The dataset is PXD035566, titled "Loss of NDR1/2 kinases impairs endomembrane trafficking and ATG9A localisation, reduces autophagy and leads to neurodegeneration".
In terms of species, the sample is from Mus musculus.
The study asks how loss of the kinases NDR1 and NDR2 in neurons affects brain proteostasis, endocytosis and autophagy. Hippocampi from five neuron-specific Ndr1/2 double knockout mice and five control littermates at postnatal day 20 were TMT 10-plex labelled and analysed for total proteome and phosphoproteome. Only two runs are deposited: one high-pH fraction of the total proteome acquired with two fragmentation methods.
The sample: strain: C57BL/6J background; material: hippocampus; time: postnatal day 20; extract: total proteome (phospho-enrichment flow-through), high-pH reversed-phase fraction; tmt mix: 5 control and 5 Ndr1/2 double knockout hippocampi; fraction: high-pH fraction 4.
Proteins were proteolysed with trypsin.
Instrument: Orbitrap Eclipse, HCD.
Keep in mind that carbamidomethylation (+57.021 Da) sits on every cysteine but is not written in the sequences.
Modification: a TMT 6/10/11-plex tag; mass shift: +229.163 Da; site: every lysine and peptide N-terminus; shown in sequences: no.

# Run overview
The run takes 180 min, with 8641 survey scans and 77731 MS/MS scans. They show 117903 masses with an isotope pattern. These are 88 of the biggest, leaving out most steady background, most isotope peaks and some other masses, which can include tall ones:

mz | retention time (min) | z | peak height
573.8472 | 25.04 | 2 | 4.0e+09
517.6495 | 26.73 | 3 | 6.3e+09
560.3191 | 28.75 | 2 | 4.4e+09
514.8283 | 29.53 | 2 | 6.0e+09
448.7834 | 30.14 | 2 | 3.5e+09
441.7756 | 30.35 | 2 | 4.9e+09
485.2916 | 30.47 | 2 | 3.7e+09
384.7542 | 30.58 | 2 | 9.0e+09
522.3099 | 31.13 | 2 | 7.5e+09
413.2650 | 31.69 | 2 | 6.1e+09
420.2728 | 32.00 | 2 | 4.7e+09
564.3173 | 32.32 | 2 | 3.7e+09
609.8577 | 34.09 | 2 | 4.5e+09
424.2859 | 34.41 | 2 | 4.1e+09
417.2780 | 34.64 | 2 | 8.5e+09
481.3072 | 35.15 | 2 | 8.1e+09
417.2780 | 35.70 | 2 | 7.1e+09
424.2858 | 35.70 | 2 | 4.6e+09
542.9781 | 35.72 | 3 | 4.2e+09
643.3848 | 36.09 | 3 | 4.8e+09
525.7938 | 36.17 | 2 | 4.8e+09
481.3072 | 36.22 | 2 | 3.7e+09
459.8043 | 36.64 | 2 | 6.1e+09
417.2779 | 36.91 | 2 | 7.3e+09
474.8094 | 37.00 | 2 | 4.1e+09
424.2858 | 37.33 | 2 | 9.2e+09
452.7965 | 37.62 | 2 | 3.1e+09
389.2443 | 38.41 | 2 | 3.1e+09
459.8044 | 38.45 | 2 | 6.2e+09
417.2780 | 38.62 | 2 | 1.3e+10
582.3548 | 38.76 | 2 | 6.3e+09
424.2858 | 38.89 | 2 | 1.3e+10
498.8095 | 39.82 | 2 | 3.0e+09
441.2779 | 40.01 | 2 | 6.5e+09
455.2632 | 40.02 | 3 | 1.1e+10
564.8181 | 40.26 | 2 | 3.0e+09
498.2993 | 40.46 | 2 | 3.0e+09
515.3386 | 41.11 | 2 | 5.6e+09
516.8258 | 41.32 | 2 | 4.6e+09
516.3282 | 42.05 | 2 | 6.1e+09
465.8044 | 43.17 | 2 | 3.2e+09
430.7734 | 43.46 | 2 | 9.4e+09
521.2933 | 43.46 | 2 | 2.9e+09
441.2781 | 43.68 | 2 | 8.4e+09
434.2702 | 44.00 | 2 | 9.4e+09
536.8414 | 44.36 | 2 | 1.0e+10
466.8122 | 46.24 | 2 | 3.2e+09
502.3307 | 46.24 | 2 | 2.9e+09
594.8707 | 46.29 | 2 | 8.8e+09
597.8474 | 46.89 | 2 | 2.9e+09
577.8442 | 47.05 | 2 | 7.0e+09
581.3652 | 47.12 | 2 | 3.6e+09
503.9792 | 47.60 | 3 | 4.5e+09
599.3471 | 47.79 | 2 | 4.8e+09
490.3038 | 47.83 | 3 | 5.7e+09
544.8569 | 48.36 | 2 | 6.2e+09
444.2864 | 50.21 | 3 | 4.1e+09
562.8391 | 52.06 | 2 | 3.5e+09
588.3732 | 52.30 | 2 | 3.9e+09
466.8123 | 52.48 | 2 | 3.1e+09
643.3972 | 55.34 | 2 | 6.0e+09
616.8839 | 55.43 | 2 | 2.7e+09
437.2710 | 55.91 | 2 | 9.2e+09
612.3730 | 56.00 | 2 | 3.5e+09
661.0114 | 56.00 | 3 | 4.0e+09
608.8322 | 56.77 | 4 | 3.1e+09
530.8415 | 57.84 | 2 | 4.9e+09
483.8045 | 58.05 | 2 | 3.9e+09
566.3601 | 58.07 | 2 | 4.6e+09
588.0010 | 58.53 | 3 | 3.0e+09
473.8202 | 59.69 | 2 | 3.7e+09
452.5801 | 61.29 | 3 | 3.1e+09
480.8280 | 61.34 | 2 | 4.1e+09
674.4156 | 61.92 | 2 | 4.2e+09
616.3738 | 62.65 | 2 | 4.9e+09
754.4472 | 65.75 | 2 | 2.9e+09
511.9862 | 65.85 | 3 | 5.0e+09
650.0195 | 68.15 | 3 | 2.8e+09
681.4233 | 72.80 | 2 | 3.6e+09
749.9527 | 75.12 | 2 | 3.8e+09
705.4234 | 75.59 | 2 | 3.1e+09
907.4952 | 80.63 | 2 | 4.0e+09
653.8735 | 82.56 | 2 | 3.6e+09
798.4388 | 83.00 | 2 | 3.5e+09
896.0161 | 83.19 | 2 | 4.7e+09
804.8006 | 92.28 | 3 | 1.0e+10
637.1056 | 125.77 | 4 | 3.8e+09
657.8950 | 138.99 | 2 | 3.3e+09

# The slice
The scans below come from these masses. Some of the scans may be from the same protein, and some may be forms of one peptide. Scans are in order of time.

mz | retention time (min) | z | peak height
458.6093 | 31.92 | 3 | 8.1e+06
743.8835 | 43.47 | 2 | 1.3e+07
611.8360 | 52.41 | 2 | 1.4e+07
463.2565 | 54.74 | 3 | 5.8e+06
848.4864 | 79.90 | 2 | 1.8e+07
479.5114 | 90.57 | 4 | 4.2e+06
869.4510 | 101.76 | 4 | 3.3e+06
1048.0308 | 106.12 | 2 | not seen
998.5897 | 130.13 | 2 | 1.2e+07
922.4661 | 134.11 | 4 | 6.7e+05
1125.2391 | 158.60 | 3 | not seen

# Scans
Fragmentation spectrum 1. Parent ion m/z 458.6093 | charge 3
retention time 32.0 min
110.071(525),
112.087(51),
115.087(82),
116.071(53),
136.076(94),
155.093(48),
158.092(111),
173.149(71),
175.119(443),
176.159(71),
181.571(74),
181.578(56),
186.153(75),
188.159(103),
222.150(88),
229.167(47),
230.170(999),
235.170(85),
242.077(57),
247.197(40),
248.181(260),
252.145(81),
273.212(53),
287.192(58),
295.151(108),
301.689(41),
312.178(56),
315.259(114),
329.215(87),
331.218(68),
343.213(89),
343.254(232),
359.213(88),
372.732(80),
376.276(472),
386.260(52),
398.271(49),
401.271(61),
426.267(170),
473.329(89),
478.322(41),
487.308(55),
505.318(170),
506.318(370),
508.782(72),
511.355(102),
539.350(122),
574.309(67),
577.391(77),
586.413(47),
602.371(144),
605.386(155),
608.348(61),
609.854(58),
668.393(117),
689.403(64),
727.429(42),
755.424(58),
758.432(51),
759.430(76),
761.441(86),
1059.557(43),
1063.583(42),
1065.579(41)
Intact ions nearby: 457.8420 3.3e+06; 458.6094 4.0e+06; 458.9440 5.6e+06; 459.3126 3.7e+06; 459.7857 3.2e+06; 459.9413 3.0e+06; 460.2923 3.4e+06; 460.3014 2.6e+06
Peptide matches:
1. GRIESPEK	99%
Source protein: SLIT-ROBO Rho GTPase-activating protein 3 (Srgap3, Q812A2)
What each peak is:
112.087,imm. R-NH3
222.150,b2++
230.170,intact tag
287.192,b1
301.689,y3++
343.213,b4++
376.276,y1
426.267,b2-NH3
487.308,y2-H2O
505.318,y2
539.350,b3-NH3
602.371,y3
668.393,b4-NH3
689.403,y4
755.424,b5-NH3

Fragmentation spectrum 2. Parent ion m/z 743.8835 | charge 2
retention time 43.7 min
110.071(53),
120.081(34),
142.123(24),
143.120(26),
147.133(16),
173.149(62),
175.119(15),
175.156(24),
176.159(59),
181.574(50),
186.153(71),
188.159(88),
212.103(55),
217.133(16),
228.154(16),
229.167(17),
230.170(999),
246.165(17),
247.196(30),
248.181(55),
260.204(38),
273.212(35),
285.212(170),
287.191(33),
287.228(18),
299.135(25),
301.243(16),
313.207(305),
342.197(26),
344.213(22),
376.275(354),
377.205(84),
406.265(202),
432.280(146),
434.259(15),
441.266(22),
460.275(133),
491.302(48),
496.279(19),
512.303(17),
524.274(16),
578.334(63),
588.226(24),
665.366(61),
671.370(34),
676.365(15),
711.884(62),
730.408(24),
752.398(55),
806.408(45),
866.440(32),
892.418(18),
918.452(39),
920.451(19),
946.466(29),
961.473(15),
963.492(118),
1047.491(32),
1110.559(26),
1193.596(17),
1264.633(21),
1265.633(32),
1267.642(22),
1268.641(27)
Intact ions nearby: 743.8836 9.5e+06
Peptide matches:
1. M(ox)FPNSSSDK	99%
Source protein: SLIT-ROBO Rho GTPase-activating protein 3 (Srgap3, Q812A2)
What each peak is:
120.081,imm. F
230.170,intact tag
299.135,int. PNS
376.275,y1
377.205,b1
460.275,b2-CH4SO
491.302,y2
496.279,a2
524.274,b2
578.334,y3
588.226,int. PNSSSD
665.366,y4
671.370,b4-CH4SO
711.884,precursor-CH4SO++
752.398,y5
866.440,y6
946.466,y7-NH3
963.492,y7
1047.491,b8-CH4SO
1110.559,y8

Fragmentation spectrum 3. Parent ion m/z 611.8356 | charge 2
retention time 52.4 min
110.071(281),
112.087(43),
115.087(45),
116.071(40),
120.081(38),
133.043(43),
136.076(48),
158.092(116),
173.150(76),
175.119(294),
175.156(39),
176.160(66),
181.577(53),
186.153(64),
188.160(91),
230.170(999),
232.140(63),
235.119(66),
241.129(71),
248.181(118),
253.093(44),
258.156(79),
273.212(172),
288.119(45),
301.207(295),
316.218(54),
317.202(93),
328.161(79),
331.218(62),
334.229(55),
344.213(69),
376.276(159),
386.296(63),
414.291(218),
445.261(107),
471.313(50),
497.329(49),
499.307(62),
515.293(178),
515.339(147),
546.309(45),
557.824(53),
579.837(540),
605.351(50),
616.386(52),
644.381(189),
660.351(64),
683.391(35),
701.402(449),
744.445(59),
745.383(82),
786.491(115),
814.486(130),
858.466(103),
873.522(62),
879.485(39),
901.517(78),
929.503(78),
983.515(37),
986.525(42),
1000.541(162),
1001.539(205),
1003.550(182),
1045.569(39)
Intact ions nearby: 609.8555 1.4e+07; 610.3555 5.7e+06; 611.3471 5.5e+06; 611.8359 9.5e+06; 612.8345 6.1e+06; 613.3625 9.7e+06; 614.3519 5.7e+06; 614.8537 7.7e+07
Peptide matches:
1. ALTEGLSM(ox)R	99%
Source protein: SLIT-ROBO Rho GTPase-activating protein 3 (Srgap3, Q812A2)
What each peak is:
112.087,imm. R-NH3
158.092,y1-NH3
175.119,y1
230.170,intact tag
258.156,y2-CH4SO
273.212,a1
288.119,int. TEG
301.207,b1
386.296,a2
414.291,b2
497.329,b3-H2O
515.293,y5-CH4SO
515.339,b3
579.837,precursor-CH4SO++
616.386,a4
644.381,b4
683.391,b5-H2O
701.402,b5
745.383,y7-CH4SO
786.491,a6
814.486,b6
858.466,y8-CH4SO
873.522,a7
901.517,b7

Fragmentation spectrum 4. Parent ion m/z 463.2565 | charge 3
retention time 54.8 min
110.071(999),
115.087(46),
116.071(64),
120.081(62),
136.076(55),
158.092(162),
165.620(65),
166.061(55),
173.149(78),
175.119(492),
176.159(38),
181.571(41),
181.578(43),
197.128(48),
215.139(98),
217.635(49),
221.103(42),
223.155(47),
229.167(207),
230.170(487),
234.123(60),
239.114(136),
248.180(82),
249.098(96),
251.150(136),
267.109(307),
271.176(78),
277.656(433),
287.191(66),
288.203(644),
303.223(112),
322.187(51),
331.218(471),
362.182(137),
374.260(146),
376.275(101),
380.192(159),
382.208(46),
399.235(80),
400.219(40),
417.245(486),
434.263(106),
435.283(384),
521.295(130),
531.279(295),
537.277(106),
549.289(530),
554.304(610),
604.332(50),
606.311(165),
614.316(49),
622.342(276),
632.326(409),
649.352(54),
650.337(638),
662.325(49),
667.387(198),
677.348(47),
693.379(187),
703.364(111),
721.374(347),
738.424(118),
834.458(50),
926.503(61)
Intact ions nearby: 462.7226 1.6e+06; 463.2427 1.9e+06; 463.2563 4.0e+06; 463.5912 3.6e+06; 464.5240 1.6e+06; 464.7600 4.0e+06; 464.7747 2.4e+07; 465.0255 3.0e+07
Peptide matches:
1. TMSTALHELR	99%
Source protein: SLIT-ROBO Rho GTPase-activating protein 3 (Srgap3, Q812A2)
What each peak is:
110.071,imm. H
158.092,y1-NH3
175.119,y1
223.155,int. LH-CO
230.170,intact tag
239.114,int. HE-CO
249.098,int. HE-H2O
251.150,int. LH
267.109,int. HE
271.176,y2-NH3
277.656,y4++
288.203,y2
303.223,a1
322.187,int. ALH
331.218,b1
362.182,int. LHE-H2O
380.192,int. LHE
399.235,y3-H2O
400.219,y3-NH3
417.245,y3
434.263,a2
521.295,a3
531.279,b3-H2O
537.277,y4-NH3
549.289,b3
554.304,y4
622.342,a4
632.326,b4-H2O
650.337,b4
667.387,y5
693.379,a5
703.364,b5-H2O
721.374,b5
738.424,y6
834.458,b6
926.503,y8

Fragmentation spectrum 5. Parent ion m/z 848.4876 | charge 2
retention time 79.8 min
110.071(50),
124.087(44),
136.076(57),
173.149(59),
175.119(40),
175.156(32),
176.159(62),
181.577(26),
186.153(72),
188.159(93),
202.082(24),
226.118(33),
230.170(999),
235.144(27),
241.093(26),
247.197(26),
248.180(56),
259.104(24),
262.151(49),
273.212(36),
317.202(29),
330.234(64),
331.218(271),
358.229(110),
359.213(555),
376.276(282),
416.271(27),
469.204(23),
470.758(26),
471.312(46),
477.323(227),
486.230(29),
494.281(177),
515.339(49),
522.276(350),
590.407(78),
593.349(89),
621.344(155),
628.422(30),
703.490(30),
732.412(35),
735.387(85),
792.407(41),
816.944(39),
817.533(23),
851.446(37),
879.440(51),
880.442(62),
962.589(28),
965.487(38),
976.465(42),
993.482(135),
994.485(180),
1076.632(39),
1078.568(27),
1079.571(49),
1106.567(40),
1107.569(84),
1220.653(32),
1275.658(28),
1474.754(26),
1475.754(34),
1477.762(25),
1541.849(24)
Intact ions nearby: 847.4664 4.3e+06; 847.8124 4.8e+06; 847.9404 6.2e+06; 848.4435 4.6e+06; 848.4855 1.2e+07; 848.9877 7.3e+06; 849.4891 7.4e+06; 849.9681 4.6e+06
Peptide matches:
1. EYVNGSNLITK	99%
Source protein: SLIT-ROBO Rho GTPase-activating protein 3 (Srgap3, Q812A2)
What each peak is:
136.076,imm. Y
202.082,int. SN
230.170,intact tag
241.093,int. NGS-H2O
259.104,int. NGS
331.218,a1
359.213,b1
376.276,y1
477.323,y2
494.281,a2
522.276,b2
590.407,y3
593.349,a3
621.344,b3
703.490,y4
735.387,b4
792.407,b5
817.533,y5
851.446,a6
879.440,b6
965.487,a7
976.465,b7-NH3
993.482,b7
1078.568,a8
1106.567,b8

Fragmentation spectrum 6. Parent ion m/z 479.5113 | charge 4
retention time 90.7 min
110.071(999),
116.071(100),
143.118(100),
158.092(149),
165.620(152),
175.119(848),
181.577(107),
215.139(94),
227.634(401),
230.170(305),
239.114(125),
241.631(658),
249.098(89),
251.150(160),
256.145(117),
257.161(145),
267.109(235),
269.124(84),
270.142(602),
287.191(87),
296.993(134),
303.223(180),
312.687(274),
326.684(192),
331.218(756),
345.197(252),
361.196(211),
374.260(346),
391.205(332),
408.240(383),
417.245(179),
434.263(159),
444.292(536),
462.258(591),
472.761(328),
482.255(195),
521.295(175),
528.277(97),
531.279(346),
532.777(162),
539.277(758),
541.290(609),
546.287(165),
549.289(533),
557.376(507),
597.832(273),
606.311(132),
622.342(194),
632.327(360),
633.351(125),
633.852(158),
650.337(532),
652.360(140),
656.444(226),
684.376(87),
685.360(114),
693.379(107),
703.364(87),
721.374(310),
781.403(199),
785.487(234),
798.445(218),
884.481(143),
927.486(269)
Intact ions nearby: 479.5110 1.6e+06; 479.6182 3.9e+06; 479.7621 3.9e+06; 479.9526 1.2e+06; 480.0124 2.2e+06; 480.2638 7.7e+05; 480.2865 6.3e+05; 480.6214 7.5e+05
Against scan 4, the neutral mass is about 527.27 Da heavier. Shared peaks include scan 4's b1, b3, b4, b5 and y1. Shifted by that mass, divided by the ion's charge: scan 4's y4++ to 541.290 (y8++ here).
Peptide matches:
1. TMSTALHELRELER	99%
Source protein: SLIT-ROBO Rho GTPase-activating protein 3 (Srgap3, Q812A2)
What each peak is:
110.071,imm. H
158.092,y1-NH3
175.119,y1
230.170,intact tag
239.114,int. HE-CO
249.098,int. HE-H2O
251.150,int. LH
267.109,int. HE
303.223,a1
331.218,b1
361.196,y8+++
408.240,y6++
417.245,y3
434.263,a2
462.258,b2
472.761,y7++
521.295,a3
528.277,y4-H2O
531.279,b3-H2O
532.777,y8-NH3++
541.290,y8++
546.287,y4
549.289,b3
597.832,y9++
622.342,a4
632.327,b4-H2O
633.351,y10++
633.852,y10++ M+1
650.337,b4
684.376,y5-H2O
685.360,y5-NH3
693.379,a5
703.364,b5-H2O
721.374,b5
798.445,y6-NH3
927.486,y7-NH3
Probably co-isolated: DHGLEVLGLVR, 3+, precursor 479.62. Ions: y4 444.292, b2 482.255, b3 539.277, y5 557.376, b4 652.360, y6 656.444, b5 781.403, y7 785.487

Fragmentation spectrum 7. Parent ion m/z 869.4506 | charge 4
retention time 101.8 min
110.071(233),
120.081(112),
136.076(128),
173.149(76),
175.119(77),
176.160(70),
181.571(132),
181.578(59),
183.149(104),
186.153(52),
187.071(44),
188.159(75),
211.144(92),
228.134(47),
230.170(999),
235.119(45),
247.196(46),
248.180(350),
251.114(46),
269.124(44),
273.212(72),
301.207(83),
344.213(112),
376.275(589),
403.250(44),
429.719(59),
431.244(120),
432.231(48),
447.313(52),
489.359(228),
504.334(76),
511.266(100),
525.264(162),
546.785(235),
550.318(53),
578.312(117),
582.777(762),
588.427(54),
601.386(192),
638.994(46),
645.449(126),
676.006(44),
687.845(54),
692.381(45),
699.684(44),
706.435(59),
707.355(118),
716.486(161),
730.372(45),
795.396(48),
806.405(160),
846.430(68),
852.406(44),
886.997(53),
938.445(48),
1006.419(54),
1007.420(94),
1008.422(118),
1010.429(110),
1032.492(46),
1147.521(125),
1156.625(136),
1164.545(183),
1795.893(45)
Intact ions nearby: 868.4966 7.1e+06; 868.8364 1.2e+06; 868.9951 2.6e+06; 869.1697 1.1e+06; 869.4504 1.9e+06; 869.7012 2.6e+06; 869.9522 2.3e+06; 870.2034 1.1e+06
Peptide matches:
1. NSFERGEDPLVDDQNERDINSVAGVLK	99%
Source protein: SLIT-ROBO Rho GTPase-activating protein 3 (Srgap3, Q812A2)
What each peak is:
120.081,imm. F
183.149,int. PL-CO
187.071,int. GE
211.144,int. PL
228.134,int. IN
230.170,intact tag
344.213,b1
376.275,y1
403.250,a2
431.244,b2
432.231,b5++
489.359,y2
525.264,b7++
550.318,a3
578.312,b3
582.777,b8++
588.427,y3
645.449,y4
687.845,b10++
707.355,b4
716.486,y5
846.430,b5-NH3
852.406,b13++
1032.492,b7-NH3
1147.521,b8-NH3
1164.545,b8

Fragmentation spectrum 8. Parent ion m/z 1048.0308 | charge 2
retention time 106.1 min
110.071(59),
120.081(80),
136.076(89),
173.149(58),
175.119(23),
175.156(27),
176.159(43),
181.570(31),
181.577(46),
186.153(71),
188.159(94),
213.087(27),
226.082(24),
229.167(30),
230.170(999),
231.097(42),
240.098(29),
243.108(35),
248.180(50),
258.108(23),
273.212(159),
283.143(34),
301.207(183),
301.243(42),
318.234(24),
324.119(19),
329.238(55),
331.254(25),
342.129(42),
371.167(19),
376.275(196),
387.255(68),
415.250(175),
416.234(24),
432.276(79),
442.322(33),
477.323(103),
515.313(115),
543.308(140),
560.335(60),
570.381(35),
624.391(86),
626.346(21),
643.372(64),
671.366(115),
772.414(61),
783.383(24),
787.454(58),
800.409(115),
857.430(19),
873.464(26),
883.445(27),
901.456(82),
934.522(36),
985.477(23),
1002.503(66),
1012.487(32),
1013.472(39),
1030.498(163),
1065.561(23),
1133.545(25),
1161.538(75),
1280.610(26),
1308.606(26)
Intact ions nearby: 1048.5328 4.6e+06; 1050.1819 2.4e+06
Peptide matches:
1. ANQQETEMFYFTK	99%
Source protein: SLIT-ROBO Rho GTPase-activating protein 3 (Srgap3, Q812A2)
What each peak is:
120.081,imm. F
136.076,imm. Y
213.087,int. ET-H2O
230.170,intact tag
231.097,int. ET
240.098,int. QE-H2O
243.108,int. NQ
258.108,int. QE
273.212,a1
301.207,b1
371.167,int. NQQ
376.275,y1
387.255,a2
415.250,b2
477.323,y2
515.313,a3
543.308,b3
624.391,y3
643.372,a4
671.366,b4
772.414,a5
783.383,b5-NH3
787.454,y4
800.409,b5
873.464,a6
883.445,b6-H2O
901.456,b6
934.522,y5
1002.503,a7
1012.487,b7-H2O
1013.472,b7-NH3
1030.498,b7
1065.561,y6
1133.545,a8
1161.538,b8
1280.610,a9
1308.606,b9

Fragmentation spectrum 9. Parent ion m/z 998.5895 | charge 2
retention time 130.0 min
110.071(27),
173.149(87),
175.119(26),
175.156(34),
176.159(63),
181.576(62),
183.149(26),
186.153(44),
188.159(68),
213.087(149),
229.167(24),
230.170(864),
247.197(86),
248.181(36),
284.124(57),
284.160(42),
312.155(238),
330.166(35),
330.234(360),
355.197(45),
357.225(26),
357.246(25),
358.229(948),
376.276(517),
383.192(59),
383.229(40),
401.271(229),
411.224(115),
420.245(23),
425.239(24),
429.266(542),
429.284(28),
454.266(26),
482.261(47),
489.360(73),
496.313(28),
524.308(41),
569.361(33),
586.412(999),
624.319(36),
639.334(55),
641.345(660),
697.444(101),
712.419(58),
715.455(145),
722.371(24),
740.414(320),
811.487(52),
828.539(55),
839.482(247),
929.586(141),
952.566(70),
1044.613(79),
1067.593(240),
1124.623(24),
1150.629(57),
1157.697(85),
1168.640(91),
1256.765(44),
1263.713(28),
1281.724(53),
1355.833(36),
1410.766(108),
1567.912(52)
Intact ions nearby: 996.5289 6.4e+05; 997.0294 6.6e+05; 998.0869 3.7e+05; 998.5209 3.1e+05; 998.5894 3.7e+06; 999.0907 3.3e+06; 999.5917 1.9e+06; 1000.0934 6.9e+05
Peptide matches:
1. QAPDVVLDTLEPLK	99%
Source protein: SLIT-ROBO Rho GTPase-activating protein 3 (Srgap3, Q812A2)
What each peak is:
213.087,int. PD
230.170,intact tag
284.124,int. APD
312.155,int. PDV
330.166,int. LDT
330.234,a1
358.229,b1
376.276,y1
383.192,int. APDV
401.271,a2
411.224,int. PDVV
429.266,b2
489.360,y2
524.308,int. PDVVL
586.412,y3
624.319,b4-NH3
639.334,int. PDVVLD
641.345,b4
697.444,y4-H2O
712.419,a5
715.455,y4
740.414,b5
811.487,a6
828.539,y5
839.482,b6
929.586,y6
952.566,b7
1044.613,y7
1067.593,b8
1150.629,b9-H2O
1157.697,y8
1168.640,b9
1256.765,y9
1263.713,b10-H2O
1281.724,b10
1355.833,y10
1410.766,b11
1567.912,y12

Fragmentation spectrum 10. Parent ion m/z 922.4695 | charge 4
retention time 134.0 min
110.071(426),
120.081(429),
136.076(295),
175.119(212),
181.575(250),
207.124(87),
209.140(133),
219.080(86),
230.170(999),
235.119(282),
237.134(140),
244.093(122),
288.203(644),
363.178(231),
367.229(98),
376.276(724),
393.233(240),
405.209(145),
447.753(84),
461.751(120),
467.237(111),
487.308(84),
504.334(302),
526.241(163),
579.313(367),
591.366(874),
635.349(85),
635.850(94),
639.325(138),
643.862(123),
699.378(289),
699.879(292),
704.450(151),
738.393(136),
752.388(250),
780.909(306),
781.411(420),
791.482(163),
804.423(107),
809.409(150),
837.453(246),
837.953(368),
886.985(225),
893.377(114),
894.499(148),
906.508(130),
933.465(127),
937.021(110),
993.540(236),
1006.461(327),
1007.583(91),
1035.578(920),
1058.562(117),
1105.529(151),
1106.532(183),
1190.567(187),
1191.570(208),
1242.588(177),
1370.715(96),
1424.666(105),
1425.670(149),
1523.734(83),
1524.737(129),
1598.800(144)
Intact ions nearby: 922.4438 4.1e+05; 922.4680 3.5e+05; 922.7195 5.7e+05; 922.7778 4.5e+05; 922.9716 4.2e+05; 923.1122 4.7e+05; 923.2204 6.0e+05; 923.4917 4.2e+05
Peptide matches:
1. HNGVDGLIPHQYIVVQDMDDAFSDSLSQK	99%
Source protein: SLIT-ROBO Rho GTPase-activating protein 3 (Srgap3, Q812A2)
What each peak is:
110.071,imm. H
120.081,imm. F
136.076,imm. Y
207.124,int. PH-CO
230.170,intact tag
235.119,int. PH
244.093,int. QD
363.178,int. PHQ
367.229,b1
376.276,y1
405.209,b6++
461.751,b7++
487.308,y2-NH3
504.334,y2
526.241,int. PHQY
591.366,y3
635.349,b10++
635.850,b10++ M+1
639.325,int. PHQYI
699.378,b11++
699.879,b11++ M+1
704.450,y4
738.393,int. PHQYIV
752.388,b5
780.909,b12++
781.411,a6
791.482,y5
809.409,b6
837.453,b13++
837.953,b13++ M+1
886.985,b14++
906.508,y6
993.540,y7
1007.583,a8
1035.578,b8
1424.666,y11-NH3
1425.670,y11-NH3 M+1
Probably co-isolated: YWPQEAGEYAVHVLCNSEDIR, 3+, precursor 922.44. Ions: y1 175.119, y2 288.203, b2 579.313, b4 804.423, y7 893.377, b5 933.465, y8 1006.461, y9 1105.529, b8 1190.567, y10 1242.588, b11 1523.734

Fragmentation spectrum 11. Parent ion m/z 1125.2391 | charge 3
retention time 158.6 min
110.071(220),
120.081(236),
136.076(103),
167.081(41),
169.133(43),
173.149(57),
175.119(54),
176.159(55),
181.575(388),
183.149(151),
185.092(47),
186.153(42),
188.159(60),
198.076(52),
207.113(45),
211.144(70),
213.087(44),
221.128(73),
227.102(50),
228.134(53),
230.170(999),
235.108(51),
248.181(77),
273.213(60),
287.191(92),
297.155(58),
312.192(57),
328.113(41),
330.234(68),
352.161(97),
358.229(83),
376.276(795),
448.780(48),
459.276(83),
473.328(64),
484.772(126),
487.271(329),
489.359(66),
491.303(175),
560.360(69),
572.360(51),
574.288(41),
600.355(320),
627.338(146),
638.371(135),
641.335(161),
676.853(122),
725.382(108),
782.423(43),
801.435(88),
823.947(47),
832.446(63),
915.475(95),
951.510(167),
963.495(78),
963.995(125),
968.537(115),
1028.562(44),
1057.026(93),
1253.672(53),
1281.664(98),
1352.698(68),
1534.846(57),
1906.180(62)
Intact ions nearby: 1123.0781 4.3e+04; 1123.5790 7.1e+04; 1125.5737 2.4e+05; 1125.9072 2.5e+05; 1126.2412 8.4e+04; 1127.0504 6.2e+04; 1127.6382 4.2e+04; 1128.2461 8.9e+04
Peptide matches:
1. GAELPRDPSEAPITFDADSFLNYFDK	99%
Source protein: Protein ecdysoneless homolog (Ecd, Q9CS74)
What each peak is:
120.081,imm. F
136.076,imm. Y
167.081,int. PS-H2O
183.149,int. LP-CO
185.092,int. PS
207.113,int. SF-CO
211.144,int. LP
213.087,int. DP
228.134,int. LN
230.170,intact tag
235.108,int. SF
287.191,b1
312.192,int. PIT
330.234,a2
358.229,b2
376.276,y1
459.276,a3
484.772,b7++
487.271,b3
491.303,y2
572.360,a4
574.288,int. PITFD
600.355,b4
638.371,y3
641.335,b10++
676.853,b11++
725.382,b12++
801.435,y4
832.446,b14++
915.475,y5
951.510,b7-NH3
963.495,b16++
963.995,b16++ M+1
968.537,b7
1028.562,y6
1253.672,a10
1281.664,b10
1352.698,b11

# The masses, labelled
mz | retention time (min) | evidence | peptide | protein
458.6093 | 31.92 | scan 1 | GRIESPEK | Srgap3
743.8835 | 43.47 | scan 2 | M(ox)FPNSSSDK | Srgap3
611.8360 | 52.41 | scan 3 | ALTEGLSM(ox)R | Srgap3
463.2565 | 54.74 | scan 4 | TMSTALHELR | Srgap3
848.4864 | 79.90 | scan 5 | EYVNGSNLITK | Srgap3
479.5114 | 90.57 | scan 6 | TMSTALHELRELER | Srgap3
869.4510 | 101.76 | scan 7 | NSFERGEDPLVDDQNERDINSVAGVLK | Srgap3
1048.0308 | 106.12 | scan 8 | ANQQETEMFYFTK | Srgap3
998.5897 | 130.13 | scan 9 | QAPDVVLDTLEPLK | Srgap3
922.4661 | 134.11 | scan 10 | HNGVDGLIPHQYIVVQDMDDAFSDSLSQK | Srgap3
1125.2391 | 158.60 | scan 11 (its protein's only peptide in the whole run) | GAELPRDPSEAPITFDADSFLNYFDK | Ecd (rests on one peptide)

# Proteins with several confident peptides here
- Scans 1, 2, 3, 4, 5, 6, 7, 8, 9 and 10: 10 peptides of SLIT-ROBO Rho GTPase-activating protein 3 (Srgap3, Q812A2). These scans cover residues 430-442, 445-455, 555-581, 786-814, 904-911, 930-938, 967-980, 986-999 and 1087-1095 of its 1099 residues.